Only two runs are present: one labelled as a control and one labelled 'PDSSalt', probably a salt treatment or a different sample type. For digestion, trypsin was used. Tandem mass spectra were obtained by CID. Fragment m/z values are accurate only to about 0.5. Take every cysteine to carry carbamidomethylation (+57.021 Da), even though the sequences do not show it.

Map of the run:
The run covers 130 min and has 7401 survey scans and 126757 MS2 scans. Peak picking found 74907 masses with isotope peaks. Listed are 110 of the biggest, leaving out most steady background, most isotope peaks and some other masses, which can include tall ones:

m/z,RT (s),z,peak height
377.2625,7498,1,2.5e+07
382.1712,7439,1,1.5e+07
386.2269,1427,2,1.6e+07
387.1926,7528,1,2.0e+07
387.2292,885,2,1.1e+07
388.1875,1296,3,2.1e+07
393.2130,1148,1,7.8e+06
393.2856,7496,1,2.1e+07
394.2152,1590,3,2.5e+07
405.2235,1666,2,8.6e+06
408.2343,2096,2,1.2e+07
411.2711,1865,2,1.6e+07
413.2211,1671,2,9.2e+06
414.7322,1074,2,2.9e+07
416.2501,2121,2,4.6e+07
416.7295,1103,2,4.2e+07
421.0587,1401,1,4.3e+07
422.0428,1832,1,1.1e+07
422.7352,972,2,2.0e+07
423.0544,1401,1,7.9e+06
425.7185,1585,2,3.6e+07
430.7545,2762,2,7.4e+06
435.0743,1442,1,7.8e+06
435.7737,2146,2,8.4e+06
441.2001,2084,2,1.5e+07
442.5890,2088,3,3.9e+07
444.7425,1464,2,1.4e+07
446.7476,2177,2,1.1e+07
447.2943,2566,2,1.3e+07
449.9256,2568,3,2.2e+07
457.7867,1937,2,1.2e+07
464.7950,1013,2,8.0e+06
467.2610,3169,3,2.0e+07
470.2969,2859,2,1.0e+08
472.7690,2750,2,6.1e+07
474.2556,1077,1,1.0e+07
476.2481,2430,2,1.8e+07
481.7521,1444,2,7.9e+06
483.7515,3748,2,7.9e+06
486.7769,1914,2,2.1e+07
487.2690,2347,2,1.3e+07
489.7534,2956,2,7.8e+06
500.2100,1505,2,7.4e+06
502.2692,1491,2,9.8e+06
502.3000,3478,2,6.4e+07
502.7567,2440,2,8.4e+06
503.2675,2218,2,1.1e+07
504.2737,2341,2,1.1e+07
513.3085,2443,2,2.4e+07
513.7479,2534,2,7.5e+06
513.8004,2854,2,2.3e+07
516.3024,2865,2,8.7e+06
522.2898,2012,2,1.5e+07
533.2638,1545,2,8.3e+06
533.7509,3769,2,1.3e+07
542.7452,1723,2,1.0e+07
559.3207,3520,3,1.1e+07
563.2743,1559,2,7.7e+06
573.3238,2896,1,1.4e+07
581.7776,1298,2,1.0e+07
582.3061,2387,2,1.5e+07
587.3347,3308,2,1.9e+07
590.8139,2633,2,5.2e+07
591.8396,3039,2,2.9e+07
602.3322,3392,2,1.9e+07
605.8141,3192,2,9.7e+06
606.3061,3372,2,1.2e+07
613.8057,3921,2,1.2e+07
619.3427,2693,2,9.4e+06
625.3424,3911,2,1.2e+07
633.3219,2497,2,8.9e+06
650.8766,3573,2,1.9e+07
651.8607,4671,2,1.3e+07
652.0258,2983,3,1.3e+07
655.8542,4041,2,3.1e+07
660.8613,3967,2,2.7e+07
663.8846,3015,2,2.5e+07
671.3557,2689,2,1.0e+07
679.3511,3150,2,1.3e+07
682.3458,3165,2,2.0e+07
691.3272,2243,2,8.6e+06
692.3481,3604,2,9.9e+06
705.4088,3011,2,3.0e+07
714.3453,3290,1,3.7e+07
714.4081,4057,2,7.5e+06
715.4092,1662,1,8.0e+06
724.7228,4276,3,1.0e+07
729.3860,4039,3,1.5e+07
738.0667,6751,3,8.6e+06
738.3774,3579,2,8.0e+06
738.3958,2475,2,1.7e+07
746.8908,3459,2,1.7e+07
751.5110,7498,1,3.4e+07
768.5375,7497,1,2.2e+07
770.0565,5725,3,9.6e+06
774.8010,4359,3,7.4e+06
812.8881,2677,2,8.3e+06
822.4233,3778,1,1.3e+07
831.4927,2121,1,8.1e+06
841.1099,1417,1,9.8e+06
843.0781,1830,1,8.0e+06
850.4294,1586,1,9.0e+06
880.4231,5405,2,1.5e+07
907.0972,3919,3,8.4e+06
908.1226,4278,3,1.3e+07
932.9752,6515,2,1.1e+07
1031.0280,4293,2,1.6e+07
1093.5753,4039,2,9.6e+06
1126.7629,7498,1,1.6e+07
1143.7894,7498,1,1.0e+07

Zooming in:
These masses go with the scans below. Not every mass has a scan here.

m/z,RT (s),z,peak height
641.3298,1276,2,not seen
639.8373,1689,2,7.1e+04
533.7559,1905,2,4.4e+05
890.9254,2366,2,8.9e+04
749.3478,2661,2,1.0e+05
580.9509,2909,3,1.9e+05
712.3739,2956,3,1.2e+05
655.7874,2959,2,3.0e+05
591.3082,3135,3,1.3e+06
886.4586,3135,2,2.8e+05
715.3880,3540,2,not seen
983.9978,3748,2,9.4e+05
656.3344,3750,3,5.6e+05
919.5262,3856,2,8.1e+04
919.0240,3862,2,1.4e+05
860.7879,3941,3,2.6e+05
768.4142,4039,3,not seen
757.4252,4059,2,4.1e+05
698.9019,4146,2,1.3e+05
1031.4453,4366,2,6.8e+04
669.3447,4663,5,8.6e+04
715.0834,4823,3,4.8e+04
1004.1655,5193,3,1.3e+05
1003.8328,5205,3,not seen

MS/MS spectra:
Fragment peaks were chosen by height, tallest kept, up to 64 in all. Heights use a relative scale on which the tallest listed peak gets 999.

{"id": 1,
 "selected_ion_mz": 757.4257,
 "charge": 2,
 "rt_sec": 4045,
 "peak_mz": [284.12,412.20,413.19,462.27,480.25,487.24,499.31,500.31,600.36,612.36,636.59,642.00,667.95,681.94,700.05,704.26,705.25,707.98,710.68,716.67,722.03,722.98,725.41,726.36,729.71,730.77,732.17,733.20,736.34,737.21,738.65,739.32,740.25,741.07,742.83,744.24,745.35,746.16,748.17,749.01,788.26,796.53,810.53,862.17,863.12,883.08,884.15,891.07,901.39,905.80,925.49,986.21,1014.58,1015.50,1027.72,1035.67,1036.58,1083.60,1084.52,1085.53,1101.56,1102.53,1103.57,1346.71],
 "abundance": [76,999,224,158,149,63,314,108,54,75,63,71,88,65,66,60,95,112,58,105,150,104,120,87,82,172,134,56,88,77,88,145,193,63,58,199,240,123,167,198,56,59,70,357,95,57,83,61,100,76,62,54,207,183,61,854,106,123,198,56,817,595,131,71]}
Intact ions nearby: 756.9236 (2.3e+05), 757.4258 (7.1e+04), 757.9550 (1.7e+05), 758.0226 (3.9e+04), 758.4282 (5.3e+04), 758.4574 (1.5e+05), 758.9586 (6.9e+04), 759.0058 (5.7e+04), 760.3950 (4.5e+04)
Assignments: 412.20 = y4 | 499.31 = y5 +S | 612.36 = y6 +I | 725.41 = y7 +L | 796.53 = y8 +A | 788.26 = b7 | 901.39 = b8 +L | 1014.58 = b9 +I | 1101.56 = b10 +S | 1083.60 = b10-H2O | 1084.52 = b10-NH3 | 748.17 = p-H2O++ | 413.19 = y4 M+1 | 500.31 = y5 M+1 | 1085.53 = b10-NH3 M+1 | 1102.53 = b10 M+1
Interpretation: FVNDLQALISPPAK picked at isotope +1 (high)

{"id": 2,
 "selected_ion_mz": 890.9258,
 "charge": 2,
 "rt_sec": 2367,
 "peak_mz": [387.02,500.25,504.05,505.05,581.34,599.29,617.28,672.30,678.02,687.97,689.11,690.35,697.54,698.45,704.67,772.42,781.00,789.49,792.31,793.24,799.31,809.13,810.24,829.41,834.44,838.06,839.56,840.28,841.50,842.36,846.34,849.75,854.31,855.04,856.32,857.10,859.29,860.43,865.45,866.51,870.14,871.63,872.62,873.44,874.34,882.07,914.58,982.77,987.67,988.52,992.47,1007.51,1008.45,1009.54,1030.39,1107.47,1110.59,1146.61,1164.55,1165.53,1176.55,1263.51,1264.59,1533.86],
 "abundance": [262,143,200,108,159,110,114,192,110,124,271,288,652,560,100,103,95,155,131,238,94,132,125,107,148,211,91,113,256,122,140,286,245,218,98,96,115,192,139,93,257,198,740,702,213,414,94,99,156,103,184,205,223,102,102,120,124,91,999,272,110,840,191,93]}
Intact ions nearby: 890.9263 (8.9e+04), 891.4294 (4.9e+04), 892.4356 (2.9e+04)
Assignments: 834.44 = y7 | 992.47 = y9 +GT | 1107.47 = y10 +D | 1164.55 = y11 +G | 1263.51 = y12 +V | 689.11 = y13++ +I | 617.28 = b6 | 789.49 = b8 +GD | 846.34 = b9 +G | 1176.55 = b12 +TTQ | 1533.86 = b15 +EEV | 1146.61 = y11-H2O | 387.02 = b4-H2O | 500.25 = b5-H2O | 599.29 = b6-H2O | 1030.39 = b11-H2O | 882.07 = p-H2O++ | 1165.53 = y11 M+1 | 1264.59 = y12 M+1
Interpretation: DSTTIVGDGTTQEEVTK (very high)

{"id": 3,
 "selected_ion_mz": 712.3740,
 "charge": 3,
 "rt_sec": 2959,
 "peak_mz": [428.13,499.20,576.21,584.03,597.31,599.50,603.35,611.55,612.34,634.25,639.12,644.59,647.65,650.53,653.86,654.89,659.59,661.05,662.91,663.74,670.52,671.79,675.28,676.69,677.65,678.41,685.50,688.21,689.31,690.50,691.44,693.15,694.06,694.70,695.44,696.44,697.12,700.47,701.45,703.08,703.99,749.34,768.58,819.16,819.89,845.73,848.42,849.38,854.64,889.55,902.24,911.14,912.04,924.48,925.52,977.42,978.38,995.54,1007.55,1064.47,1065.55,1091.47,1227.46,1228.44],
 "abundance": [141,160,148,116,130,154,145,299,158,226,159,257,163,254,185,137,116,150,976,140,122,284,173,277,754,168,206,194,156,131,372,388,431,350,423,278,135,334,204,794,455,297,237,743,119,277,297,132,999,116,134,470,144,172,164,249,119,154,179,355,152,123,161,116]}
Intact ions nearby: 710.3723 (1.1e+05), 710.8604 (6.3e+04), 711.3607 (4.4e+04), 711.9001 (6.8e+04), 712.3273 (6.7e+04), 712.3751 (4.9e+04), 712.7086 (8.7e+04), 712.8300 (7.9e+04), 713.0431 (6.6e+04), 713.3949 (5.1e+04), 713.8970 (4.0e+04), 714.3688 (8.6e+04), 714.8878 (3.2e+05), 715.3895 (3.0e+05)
Assignments: 597.31 = y11++ | 768.58 = y14++ +IQT | 819.16 = y15++ +T | 854.64 = y16++ +A | 911.14 = y17++ +L | 428.13 = b4 | 499.20 = b5 +A | 670.52 = b13++ | 695.44 = b7-H2O | 924.48 = b9-H2O
Interpretation: ADQLATIQTQVGLPSEHAQK (high)

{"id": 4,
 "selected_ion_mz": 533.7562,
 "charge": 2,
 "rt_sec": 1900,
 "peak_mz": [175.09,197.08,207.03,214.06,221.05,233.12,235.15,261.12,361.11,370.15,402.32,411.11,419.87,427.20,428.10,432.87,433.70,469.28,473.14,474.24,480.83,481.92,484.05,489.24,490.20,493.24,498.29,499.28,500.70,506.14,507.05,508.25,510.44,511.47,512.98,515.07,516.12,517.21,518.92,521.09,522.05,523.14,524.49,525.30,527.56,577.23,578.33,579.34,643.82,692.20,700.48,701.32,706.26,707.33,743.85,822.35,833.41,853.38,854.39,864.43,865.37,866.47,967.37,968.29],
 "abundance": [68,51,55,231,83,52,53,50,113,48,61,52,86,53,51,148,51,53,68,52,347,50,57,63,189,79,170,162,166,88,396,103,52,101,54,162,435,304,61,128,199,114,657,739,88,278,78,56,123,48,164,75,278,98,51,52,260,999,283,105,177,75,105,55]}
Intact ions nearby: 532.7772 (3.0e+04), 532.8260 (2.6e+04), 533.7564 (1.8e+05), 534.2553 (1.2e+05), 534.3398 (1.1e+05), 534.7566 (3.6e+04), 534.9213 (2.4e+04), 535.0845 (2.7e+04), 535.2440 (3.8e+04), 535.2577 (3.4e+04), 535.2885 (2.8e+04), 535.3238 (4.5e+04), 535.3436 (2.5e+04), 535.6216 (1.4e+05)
Assignments: 706.26 = y6 | 853.38 = y7 +F | 427.20 = y7++ | 967.37 = y8 +N | 214.06 = b2 +VN | 361.11 = b3 +F | 692.20 = b6 +ESD | 197.08 = b2-NH3 | 490.20 = y4 or b4 | 577.23 = y5 or b5 | 524.49 = p-H2O++ | 707.33 = y6 M+1 | 854.39 = y7 M+1 | 968.29 = y8 M+1
Interpretation: VNFESDEVK (very high)

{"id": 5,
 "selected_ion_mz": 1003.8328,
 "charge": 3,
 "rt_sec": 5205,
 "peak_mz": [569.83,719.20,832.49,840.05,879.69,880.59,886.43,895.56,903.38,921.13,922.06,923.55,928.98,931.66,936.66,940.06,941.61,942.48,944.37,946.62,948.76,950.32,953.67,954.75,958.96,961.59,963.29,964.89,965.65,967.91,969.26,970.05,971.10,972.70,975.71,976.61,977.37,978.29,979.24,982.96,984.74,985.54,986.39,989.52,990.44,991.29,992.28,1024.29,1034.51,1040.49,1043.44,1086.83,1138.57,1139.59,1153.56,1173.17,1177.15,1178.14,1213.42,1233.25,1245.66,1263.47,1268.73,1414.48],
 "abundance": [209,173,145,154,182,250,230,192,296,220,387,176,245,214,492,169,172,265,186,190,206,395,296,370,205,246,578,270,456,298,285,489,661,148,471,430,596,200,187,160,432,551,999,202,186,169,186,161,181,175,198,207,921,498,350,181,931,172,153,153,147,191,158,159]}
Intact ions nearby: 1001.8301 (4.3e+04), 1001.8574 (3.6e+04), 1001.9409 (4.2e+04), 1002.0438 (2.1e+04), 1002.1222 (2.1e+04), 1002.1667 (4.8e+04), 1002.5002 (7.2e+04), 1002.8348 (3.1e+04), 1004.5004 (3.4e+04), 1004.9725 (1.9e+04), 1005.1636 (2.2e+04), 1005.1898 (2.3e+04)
Assignments: 942.48 = y7 | 1138.57 = y9 +PV | 569.83 = y9++ | 928.98 = y15++ | 941.61 = b10 | 1040.49 = b11 +V | 1153.56 = b12 +I | 1268.73 = b13 +D | 936.66 = b18++ | 1034.51 = b20++ +PV | 1139.59 = y9 M+1
Interpretation: AIAEGNLNSAVIDCCIGIPVYFTDLQR (low)

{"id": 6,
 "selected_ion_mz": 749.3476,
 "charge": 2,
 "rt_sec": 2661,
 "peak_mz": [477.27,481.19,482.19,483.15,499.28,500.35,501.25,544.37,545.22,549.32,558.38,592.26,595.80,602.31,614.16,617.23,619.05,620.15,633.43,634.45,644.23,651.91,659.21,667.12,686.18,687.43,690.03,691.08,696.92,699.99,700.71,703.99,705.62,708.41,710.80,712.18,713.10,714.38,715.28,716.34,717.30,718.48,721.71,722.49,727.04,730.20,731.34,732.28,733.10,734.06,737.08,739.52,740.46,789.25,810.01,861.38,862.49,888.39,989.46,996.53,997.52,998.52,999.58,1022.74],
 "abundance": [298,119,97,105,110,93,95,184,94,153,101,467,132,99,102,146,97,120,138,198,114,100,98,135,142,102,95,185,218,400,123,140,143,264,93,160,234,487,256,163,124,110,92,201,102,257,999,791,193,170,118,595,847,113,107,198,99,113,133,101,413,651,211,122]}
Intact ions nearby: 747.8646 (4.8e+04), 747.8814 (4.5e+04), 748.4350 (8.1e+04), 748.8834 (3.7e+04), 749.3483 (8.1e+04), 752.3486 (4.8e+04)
Assignments: 477.27 = y4 | 592.26 = y5 +D | 861.38 = y8 +LGV | 989.46 = y9 +Q | 620.15 = b5-NH3 | 789.25 = b7-H2O | 888.39 = b8-H2O | 481.19 = a4 | 740.46 = p-H2O++ | 862.49 = y8 M+1
Interpretation: EYSEQLGVDGCIK (moderate)

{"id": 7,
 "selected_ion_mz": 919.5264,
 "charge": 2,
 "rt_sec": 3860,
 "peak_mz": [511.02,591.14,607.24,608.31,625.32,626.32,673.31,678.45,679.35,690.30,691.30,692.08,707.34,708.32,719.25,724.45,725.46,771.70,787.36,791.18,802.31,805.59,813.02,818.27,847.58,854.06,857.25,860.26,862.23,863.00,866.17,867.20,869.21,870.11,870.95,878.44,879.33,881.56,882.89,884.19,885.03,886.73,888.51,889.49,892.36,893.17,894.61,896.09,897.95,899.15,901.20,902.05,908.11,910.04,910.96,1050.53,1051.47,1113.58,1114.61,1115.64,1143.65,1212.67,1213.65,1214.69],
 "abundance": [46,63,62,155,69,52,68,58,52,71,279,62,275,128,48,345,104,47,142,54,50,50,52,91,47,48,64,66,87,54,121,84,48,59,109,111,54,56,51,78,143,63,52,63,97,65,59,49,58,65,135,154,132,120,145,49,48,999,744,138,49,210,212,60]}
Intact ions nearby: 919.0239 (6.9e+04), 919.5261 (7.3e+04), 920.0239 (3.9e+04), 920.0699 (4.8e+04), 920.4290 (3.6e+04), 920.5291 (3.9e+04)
Assignments: 690.30 = y6 | 787.36 = y7 +P | 888.51 = y8 +T | 1113.58 = y10 +PQ | 1212.67 = y11 +V | 625.32 = b6 | 724.45 = b7 +V | 1050.53 = b10 +PQT | 673.31 = y6-NH3 | 608.31 = b6-NH3 | 707.34 = b7-NH3 | 910.04 = p-H2O++ | 708.32 = b7-NH3 M+1 | 725.46 = b7 M+1 | 1114.61 = y10 M+1
Interpretation: LAVNNIVPQTPSEITLK picked at isotope +1 (high)

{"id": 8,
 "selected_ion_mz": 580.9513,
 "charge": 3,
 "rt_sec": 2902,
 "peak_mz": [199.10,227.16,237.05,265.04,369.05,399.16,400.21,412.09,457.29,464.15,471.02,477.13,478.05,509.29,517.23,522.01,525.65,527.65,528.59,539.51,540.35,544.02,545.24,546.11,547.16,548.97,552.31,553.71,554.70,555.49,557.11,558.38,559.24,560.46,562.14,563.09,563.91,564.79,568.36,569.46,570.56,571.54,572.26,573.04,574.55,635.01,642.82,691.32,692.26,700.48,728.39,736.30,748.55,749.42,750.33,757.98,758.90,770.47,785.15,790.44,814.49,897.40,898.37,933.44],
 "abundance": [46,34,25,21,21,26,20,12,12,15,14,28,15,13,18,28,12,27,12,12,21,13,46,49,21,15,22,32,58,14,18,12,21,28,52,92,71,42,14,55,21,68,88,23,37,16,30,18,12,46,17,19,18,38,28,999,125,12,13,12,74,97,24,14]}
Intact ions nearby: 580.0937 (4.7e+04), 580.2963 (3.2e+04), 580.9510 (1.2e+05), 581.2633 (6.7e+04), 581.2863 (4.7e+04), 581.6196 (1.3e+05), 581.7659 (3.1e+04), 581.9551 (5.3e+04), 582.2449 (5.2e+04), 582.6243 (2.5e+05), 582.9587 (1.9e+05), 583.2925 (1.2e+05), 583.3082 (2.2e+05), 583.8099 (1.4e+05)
Assignments: 477.13 = y4 | 522.01 = y9++ | 642.82 = y11++ +LE | 700.48 = y12++ +D | 757.98 = y13++ +D | 227.16 = b2 +LI | 559.24 = y5-NH3 | 552.31 = b5-H2O | 199.10 = a2
Interpretation: LIDDLEDHVDVTNSR (high)

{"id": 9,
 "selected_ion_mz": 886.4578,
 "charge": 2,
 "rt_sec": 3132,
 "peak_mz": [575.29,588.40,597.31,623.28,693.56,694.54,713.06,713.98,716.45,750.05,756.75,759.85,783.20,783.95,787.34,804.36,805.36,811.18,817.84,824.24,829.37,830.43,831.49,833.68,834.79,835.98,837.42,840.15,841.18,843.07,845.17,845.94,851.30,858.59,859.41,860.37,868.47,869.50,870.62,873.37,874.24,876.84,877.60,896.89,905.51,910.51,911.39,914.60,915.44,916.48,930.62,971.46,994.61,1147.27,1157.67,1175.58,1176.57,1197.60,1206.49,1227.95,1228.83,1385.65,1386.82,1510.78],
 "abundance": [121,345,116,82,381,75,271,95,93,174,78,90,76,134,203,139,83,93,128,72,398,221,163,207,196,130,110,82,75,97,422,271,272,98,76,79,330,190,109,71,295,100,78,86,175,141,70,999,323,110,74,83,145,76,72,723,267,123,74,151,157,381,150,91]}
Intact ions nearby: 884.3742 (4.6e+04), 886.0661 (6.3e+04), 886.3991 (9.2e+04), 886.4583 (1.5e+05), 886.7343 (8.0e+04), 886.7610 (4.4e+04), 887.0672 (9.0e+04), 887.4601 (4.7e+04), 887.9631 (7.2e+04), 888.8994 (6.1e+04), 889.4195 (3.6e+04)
Assignments: 575.29 = y5 | 787.34 = y7 +PD | 915.44 = y8 +K | 1175.58 = y10 +PY | 588.40 = y10++ | 1385.65 = y12 +PI | 693.56 = y12++ | 750.05 = y13++ +I | 843.07 = y15++ +GE | 597.31 = b6 | 1197.60 = b11 | 1510.78 = b14 +VDV | 1157.67 = y10-H2O | 916.48 = y8 M+1 | 1176.57 = y10 M+1 | 1386.82 = y12 M+1
Interpretation: SGEIPIPYKPDVDVDK (very high)

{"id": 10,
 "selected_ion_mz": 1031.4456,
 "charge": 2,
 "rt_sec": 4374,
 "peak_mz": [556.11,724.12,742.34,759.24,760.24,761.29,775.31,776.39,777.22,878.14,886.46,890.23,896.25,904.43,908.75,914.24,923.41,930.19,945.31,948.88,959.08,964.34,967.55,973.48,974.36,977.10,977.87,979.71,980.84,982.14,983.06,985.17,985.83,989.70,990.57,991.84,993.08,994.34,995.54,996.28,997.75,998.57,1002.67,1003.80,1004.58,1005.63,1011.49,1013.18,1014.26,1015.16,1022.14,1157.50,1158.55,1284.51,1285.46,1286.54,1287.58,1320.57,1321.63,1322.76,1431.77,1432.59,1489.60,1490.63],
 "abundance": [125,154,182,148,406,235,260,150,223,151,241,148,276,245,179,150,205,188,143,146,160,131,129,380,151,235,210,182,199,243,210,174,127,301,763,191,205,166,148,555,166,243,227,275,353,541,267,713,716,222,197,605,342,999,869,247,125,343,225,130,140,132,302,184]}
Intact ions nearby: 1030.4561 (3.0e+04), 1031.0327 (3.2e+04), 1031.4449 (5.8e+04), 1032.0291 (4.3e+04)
Assignments: 923.41 = y7 | 1284.51 = y10 +PTY | 1431.77 = y11 +F | 959.08 = y15++ | 777.22 = b7 | 556.11 = b5-NH3 | 759.24 = b7-H2O | 760.24 = b7-NH3 | 1022.14 = p-H2O++ | 761.29 = b7-NH3 M+1 | 1285.46 = y10 M+1 | 1432.59 = y11 M+1
Interpretation: SGQNWGFPTYNWEEMSK picked at isotope +1 (low)

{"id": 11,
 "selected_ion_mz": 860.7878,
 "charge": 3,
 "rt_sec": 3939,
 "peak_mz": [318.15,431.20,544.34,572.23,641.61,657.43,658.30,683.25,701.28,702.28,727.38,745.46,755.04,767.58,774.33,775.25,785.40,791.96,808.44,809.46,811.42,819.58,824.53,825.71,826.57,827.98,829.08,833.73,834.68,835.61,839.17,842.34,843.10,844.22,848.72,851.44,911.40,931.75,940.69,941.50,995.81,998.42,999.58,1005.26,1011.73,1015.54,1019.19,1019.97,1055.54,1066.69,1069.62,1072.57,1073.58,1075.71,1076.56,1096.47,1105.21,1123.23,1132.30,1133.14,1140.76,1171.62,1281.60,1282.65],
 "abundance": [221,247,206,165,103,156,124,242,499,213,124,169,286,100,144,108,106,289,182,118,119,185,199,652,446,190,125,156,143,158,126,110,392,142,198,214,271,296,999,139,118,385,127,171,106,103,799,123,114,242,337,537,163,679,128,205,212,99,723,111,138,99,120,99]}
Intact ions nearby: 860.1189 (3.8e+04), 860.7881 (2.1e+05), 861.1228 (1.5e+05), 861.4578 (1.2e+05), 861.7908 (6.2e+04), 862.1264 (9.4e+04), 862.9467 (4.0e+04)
Assignments: 318.15 = y3 +NGK | 431.20 = y4 +I | 544.34 = y5 +L | 657.43 = y6 +L | 785.40 = y7 +Q | 1015.54 = y9 +ET | 1072.57 = y10 +G | 1171.62 = y11 +V | 791.96 = y15++ | 835.61 = y16++ +S | 940.69 = y18++ +PI | 1005.26 = y19++ +E | 1069.62 = y20++ +E | 1105.21 = y21++ +A | 1140.76 = y22++ +A | 572.23 = b7 | 701.28 = b8 +E | 911.40 = b10 +PI | 998.42 = b11 +S | 1281.60 = b14 +PSV | 755.04 = b16++ +QV | 1019.19 = b21++ | 1075.71 = b22++ +L | 1132.30 = b23++ +I | 1055.54 = y10-NH3 | 683.25 = b8-H2O | 774.33 = b17-H2O++ | 1066.69 = b22-H2O++ | 1123.23 = b23-H2O++ | 702.28 = b8 M+1 | 999.58 = b11 M+1 | 1073.58 = y10 M+1
Interpretation: GTAAAAEEPISPSVQVGETQLLINGK (very high)

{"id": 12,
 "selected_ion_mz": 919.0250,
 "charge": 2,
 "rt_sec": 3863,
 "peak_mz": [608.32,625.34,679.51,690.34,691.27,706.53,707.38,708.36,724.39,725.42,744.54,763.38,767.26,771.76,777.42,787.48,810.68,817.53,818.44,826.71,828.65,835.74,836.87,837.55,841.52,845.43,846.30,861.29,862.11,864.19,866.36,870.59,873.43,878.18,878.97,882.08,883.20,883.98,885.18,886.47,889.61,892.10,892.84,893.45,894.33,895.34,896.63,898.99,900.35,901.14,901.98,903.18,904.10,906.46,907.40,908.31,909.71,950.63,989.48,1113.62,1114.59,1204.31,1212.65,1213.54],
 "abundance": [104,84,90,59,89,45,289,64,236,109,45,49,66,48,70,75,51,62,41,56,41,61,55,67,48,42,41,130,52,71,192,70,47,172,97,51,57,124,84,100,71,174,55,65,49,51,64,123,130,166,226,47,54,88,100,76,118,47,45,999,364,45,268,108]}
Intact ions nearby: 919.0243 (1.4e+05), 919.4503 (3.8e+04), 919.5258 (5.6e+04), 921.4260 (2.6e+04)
Assignments: 690.34 = y6 | 787.48 = y7 +P | 1113.62 = y10 +PQT | 1212.65 = y11 +V | 625.34 = b6 | 724.39 = b7 +V | 608.32 = b6-NH3 | 706.53 = b7-H2O | 707.38 = b7-NH3 | 708.36 = b7-NH3 M+1 | 725.42 = b7 M+1 | 1114.59 = y10 M+1 | 1213.54 = y11 M+1
Interpretation: LAVNNIVPQTPSEITLK (high)

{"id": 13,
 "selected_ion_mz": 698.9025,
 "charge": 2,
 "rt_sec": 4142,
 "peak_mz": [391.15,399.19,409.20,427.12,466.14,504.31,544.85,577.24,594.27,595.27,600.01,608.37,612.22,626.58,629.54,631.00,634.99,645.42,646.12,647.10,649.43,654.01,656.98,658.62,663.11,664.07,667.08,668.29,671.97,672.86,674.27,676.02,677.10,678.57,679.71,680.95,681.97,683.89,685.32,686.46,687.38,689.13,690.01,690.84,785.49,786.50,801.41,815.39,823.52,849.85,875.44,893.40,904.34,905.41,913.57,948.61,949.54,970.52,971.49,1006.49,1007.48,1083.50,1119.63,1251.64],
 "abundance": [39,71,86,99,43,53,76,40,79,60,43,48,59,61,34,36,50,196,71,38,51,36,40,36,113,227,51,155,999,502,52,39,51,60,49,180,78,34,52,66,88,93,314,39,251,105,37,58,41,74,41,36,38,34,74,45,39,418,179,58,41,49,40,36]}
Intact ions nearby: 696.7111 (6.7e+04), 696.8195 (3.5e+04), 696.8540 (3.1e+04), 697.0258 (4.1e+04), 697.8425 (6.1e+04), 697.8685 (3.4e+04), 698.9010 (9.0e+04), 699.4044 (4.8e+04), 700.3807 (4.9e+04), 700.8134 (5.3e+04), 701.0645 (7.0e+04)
Assignments: 391.15 = y3 +LMK | 504.31 = y4 +L | 785.49 = y7 +PLA | 913.57 = y8 +Q | 970.52 = y9 +G | 1083.50 = y10 +I | 427.12 = b6 | 612.22 = b8 +GQ | 893.40 = b11 +PLA | 1006.49 = b12 +L | 1119.63 = b13 +L | 1251.64 = y13-NH3 | 409.20 = b6-H2O | 466.14 = b7-H2O | 594.27 = b8-H2O | 875.44 = b11-H2O | 399.19 = a6 | 690.01 = p-H2O++ | 786.50 = y7 M+1 | 971.49 = y9 M+1 | 1007.48 = b12 M+1
Interpretation: GAAGGIGQPLALLMK (very high)

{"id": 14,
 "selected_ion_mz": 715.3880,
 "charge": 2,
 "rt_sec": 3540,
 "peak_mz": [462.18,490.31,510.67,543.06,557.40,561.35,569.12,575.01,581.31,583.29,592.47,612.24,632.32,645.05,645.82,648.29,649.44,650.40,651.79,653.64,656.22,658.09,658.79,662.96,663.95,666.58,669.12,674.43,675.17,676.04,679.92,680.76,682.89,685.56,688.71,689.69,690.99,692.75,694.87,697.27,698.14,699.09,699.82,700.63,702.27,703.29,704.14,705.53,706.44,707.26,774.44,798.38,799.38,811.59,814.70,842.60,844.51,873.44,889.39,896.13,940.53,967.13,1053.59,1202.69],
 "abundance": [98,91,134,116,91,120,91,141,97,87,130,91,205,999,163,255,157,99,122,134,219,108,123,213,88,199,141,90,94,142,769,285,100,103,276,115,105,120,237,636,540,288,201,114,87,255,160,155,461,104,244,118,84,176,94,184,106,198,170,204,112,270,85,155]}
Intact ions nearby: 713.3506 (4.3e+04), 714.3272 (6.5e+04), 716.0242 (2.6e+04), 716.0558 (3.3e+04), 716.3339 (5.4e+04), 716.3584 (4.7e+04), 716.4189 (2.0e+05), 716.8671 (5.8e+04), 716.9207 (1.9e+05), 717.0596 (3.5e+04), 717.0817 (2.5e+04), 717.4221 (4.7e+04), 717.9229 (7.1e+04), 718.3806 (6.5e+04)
Assignments: 490.31 = y4 | 561.35 = y5 +A | 632.32 = y6 +A | 703.29 = y7 +A | 774.44 = y8 +A | 873.44 = y9 +V | 557.40 = b6 | 656.22 = b7 +V | 798.38 = b9 +AA | 940.53 = b11 +AA | 1053.59 = b12 +L | 706.44 = p-H2O++
Interpretation: ISDGALVAAAALSDR (very high)

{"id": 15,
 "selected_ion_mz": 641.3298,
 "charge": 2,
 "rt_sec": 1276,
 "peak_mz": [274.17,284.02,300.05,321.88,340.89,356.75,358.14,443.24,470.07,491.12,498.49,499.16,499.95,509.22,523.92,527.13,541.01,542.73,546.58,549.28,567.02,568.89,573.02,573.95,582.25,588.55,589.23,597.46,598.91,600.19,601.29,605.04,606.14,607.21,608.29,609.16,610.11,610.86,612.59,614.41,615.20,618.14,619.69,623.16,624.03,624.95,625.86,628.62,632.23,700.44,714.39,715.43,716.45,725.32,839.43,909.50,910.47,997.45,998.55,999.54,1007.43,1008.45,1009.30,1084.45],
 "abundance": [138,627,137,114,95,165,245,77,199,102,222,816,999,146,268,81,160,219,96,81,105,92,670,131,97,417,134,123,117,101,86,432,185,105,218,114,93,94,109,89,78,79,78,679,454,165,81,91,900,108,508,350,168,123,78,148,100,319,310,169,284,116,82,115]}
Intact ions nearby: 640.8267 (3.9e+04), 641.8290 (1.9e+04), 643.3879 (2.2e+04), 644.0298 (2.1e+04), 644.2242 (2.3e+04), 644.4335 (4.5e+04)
Assignments: 274.17 = y2 +VR | 725.32 = y6 | 909.50 = y8 +AL | 523.92 = y9++ +H | 597.46 = y10++ +F | 443.24 = b4 | 1007.43 = b9 | 509.22 = y4-NH3 | 632.23 = p-H2O++ | 910.47 = y8 M+1 | 1008.45 = b9 M+1
Interpretation: SFHALAQHDVR picked at isotope +1 (low)

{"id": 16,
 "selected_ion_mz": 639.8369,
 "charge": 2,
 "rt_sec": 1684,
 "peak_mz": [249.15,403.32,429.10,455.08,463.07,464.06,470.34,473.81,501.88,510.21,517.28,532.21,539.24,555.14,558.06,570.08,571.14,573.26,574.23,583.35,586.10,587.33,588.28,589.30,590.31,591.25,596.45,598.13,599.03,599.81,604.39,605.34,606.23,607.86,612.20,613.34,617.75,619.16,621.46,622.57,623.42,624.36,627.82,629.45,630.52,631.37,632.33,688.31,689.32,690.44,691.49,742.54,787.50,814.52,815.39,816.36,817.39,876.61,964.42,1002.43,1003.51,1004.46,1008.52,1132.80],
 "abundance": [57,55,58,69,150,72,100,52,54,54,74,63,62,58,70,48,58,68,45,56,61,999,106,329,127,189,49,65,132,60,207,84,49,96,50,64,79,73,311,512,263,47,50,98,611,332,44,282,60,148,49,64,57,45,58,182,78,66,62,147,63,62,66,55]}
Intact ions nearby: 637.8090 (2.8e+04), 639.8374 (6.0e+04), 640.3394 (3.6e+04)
Assignments: 403.32 = y3 +QQK | 532.21 = y4 +E | 589.30 = y5 +G | 688.31 = y6 +V | 787.50 = y7 +V | 1002.43 = y9 +SQ | 583.35 = y10++ +Y | 591.25 = b5 | 690.44 = b6 +V | 1004.46 = b9 +GEQ | 573.26 = b5-H2O | 249.15 = a2 | 630.52 = p-H2O++ | 590.31 = y5 M+1 | 689.32 = y6 M+1 | 691.49 = b6 M+1 | 1003.51 = y9 M+1
Interpretation: IYSQVVGEQQK (very high)

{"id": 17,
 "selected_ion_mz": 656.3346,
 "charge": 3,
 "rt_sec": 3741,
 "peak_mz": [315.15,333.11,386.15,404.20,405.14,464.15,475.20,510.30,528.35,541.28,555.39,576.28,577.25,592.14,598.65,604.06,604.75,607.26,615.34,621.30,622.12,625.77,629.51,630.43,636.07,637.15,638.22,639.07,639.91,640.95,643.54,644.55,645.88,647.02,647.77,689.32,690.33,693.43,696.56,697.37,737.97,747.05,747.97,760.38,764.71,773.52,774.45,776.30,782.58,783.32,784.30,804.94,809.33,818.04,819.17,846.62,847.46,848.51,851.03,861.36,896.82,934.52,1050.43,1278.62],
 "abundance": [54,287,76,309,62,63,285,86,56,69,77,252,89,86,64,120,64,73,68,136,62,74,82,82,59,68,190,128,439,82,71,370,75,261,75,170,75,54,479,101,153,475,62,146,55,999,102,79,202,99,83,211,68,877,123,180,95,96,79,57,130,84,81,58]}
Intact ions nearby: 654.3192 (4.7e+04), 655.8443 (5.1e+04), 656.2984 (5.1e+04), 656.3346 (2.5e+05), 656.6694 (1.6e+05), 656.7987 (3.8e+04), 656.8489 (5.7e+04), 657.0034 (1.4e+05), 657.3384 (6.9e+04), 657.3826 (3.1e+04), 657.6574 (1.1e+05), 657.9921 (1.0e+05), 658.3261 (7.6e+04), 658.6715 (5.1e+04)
Assignments: 333.11 = y3 +GTR | 404.20 = y4 +A | 475.20 = y5 +A | 576.28 = y6 +T | 689.32 = y7 +I | 760.38 = y8 +A | 1278.62 = b12 | 639.91 = b12++ | 696.56 = b13++ +I | 747.05 = b14++ +T | 782.58 = b15++ +A | 818.04 = b16++ +A | 846.62 = b17++ +G | 896.82 = b18++ +T | 315.15 = y3-H2O | 386.15 = y4-H2O | 693.43 = y14-H2O++ | 851.03 = y17-H2O++ | 737.97 = b14-H2O++ | 773.52 = b15-H2O++ | 405.14 = y4 M+1 | 577.25 = y6 M+1 | 690.33 = y7 M+1
Interpretation: FTLTTCTPEGVAITAAGTR (high)

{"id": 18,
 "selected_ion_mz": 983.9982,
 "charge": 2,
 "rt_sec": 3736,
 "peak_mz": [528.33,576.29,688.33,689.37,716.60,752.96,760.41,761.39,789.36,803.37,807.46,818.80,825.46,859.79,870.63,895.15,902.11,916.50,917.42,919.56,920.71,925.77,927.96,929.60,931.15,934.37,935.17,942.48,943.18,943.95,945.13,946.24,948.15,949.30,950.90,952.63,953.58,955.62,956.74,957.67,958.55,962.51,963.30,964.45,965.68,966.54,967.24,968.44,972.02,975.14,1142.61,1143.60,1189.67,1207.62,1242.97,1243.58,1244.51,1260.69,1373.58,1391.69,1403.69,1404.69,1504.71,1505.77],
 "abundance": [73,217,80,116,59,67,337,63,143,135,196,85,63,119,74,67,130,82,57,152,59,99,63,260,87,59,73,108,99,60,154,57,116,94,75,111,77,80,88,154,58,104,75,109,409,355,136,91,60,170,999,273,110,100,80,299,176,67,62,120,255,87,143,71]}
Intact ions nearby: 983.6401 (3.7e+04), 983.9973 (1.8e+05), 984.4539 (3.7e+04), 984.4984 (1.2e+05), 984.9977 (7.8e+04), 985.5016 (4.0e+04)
Same neutral mass as scan 17, in a different charge state and at about the same time. Shared peaks include scan 17's y6, y7 and y8.
Assignments: 576.29 = y6 | 689.37 = y7 +I | 760.41 = y8 +A | 916.50 = y10 +GV | 1142.61 = y12 +PE | 1243.58 = y13 +T | 1403.69 = y14 +C | 1504.71 = y15 +T | 752.96 = y15++ | 803.37 = y16++ +T | 825.46 = b7 | 1207.62 = b11 | 1391.69 = b13 +AI | 807.46 = b7-H2O | 1260.69 = b12-H2O | 1373.58 = b13-H2O | 975.14 = p-H2O++ | 761.39 = y8 M+1 | 917.42 = y10 M+1 | 1143.60 = y12 M+1 | 1244.51 = y13 M+1 | 1404.69 = y14 M+1 | 1505.77 = y15 M+1
Interpretation: FTLTTCTPEGVAITAAGTR (very high)

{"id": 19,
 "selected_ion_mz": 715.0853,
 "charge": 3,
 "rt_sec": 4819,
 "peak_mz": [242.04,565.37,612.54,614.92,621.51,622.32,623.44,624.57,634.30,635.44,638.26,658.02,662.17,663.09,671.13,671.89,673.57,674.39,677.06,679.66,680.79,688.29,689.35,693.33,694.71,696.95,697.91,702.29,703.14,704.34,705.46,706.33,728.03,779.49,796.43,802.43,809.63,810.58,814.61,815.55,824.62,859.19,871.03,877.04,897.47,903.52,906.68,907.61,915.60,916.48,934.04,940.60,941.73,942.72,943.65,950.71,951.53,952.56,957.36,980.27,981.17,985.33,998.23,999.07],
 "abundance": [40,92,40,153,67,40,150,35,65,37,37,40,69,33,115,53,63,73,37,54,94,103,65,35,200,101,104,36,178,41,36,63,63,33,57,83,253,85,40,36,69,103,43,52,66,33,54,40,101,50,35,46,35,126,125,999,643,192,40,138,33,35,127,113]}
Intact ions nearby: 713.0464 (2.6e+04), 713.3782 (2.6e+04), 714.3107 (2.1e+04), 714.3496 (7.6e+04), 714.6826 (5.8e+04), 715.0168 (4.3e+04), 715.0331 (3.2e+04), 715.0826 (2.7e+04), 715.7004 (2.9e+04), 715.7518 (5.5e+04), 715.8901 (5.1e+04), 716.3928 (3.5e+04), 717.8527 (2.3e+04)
Assignments: 614.92 = y11++ | 728.03 = y13++ +LL | 809.63 = y14++ +Y | 859.19 = y15++ +V | 980.27 = y17++ +EL | 802.43 = b7 | 915.60 = b8 or y16++
Interpretation: ALELVYLLVNDTNVKPLTK (high)

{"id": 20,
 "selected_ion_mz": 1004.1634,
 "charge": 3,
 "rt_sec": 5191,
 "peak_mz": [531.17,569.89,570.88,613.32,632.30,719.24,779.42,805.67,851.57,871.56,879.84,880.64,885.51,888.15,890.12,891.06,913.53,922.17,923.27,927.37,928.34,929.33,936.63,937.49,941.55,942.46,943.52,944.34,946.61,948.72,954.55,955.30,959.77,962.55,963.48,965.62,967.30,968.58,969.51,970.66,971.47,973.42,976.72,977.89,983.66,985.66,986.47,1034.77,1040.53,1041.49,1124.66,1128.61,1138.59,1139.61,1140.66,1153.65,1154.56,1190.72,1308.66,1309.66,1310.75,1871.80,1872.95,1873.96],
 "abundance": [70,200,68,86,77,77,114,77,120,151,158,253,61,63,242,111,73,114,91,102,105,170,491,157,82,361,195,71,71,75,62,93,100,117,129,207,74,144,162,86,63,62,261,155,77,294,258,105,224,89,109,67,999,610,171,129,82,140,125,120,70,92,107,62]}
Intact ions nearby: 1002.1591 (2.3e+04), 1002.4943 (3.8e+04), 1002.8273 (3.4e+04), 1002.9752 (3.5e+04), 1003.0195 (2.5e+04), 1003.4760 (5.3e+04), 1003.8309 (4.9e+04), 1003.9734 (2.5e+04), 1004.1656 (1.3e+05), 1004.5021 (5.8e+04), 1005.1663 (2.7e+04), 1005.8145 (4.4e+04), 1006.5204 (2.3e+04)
Assignments: 531.17 = y4 | 632.30 = y5 +T | 779.42 = y6 +F | 942.46 = y7 +Y | 1041.49 = y8 +V | 1138.59 = y9 +P | 569.89 = y9++ | 1308.66 = y11 +GI | 871.56 = y14++ +CCI | 929.33 = y15++ +D | 985.66 = y16++ +I | 941.55 = b10 | 1040.53 = b11 +V | 1153.65 = b12 +I | 851.57 = b16++ | 879.84 = b17++ +G | 1871.80 = b18 +I | 936.63 = b18++ | 927.37 = b18-H2O++ | 913.53 = a10 | 1034.77 = b20++ or y17++ | 943.52 = y7 M+1 | 1139.61 = y9 M+1 | 1154.56 = b12 M+1 | 1309.66 = y11 M+1 | 1872.95 = b18 M+1
Interpretation: AIAEGNLNSAVIDCCIGIPVYFTDLQR picked at isotope +1 (high)

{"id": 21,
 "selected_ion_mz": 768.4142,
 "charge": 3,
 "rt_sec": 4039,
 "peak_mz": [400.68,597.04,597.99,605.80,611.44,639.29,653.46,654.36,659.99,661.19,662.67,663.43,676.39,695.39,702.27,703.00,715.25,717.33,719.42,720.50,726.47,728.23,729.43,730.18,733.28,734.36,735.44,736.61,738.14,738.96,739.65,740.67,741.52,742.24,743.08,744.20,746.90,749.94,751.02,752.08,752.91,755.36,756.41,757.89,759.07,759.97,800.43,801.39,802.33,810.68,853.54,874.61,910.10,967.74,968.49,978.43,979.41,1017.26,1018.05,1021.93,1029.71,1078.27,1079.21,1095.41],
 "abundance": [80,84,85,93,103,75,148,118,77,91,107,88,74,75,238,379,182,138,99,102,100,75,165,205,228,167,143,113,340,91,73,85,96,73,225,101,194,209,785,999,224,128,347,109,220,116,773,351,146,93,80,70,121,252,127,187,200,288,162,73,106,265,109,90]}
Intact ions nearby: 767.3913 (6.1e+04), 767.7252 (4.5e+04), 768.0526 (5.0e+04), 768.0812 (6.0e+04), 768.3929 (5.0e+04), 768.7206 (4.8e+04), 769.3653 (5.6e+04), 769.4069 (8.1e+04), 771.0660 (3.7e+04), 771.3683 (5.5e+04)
Assignments: 800.43 = y8 | 400.68 = y8++ | 611.44 = y12++ | 661.19 = y13++ +V | 717.33 = y14++ +I | 810.68 = y15++ +W | 874.61 = y16++ +Q | 910.10 = y17++ +A | 967.74 = y18++ +D | 1017.26 = y19++ +V | 1095.41 = y21++ +GV | 752.08 = b14++ | 801.39 = y8 M+1
Interpretation: IGVVDAQWIVHQGVPSLGNQGK picked at isotope +1 (very high)

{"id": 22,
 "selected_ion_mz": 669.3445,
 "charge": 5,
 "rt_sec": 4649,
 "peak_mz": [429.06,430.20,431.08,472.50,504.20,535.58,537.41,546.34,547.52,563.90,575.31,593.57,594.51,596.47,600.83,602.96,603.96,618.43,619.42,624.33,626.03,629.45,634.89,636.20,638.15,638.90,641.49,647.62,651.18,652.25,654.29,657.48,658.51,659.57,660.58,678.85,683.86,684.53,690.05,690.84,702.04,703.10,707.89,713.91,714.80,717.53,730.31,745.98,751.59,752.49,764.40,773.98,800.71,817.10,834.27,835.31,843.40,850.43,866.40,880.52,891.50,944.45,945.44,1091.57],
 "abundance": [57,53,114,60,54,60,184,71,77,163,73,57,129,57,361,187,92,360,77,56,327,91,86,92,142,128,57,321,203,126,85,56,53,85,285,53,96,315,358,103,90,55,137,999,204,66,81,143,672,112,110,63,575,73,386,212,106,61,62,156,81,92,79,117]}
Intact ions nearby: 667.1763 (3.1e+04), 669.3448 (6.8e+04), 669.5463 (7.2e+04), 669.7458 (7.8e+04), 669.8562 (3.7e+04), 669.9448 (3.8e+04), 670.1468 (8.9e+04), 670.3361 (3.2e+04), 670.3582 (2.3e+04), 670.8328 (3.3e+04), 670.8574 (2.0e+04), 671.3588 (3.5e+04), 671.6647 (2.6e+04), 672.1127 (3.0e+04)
Assignments: 547.52 = y10++ | 717.53 = y13++ +INL | 891.50 = y16++ +ANY | 618.43 = y17+++ +A | 647.62 = y18+++ +S | 690.05 = y19+++ +Q | 713.91 = y20+++ +A | 751.59 = y21+++ +I | 800.71 = y22+++ +F | 834.27 = y23+++ +T | 730.31 = b6 | 843.40 = b7 +I | 944.45 = b8 +T | 1091.57 = b9 +F | 546.34 = b9++ | 602.96 = b10++ +I | 817.10 = b15++
Interpretation: KLTEEEITFIAQSAANYINLAHVHATENSK (very high)

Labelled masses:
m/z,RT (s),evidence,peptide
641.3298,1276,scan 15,SFHALAQHDVR picked at isotope +1 (uncertain)
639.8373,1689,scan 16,IYSQVVGEQQK
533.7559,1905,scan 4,VNFESDEVK
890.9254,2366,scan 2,DSTTIVGDGTTQEEVTK
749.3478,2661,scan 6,EYSEQLGVDGCIK (uncertain)
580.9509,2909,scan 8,LIDDLEDHVDVTNSR
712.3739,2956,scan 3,ADQLATIQTQVGLPSEHAQK
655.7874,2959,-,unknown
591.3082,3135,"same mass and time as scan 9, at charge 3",SGEIPIPYKPDVDVDK
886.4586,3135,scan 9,SGEIPIPYKPDVDVDK
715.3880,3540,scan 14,ISDGALVAAAALSDR
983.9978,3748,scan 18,FTLTTCTPEGVAITAAGTR
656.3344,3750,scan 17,FTLTTCTPEGVAITAAGTR
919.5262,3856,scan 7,LAVNNIVPQTPSEITLK picked at isotope +1
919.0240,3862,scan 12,LAVNNIVPQTPSEITLK
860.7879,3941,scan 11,GTAAAAEEPISPSVQVGETQLLINGK
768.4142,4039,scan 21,IGVVDAQWIVHQGVPSLGNQGK picked at isotope +1
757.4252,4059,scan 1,FVNDLQALISPPAK picked at isotope +1
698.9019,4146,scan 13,GAAGGIGQPLALLMK
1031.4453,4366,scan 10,SGQNWGFPTYNWEEMSK picked at isotope +1 (uncertain)
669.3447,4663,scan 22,KLTEEEITFIAQSAANYINLAHVHATENSK
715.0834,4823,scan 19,ALELVYLLVNDTNVKPLTK
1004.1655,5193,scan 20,AIAEGNLNSAVIDCCIGIPVYFTDLQR picked at isotope +1
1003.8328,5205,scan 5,AIAEGNLNSAVIDCCIGIPVYFTDLQR (uncertain)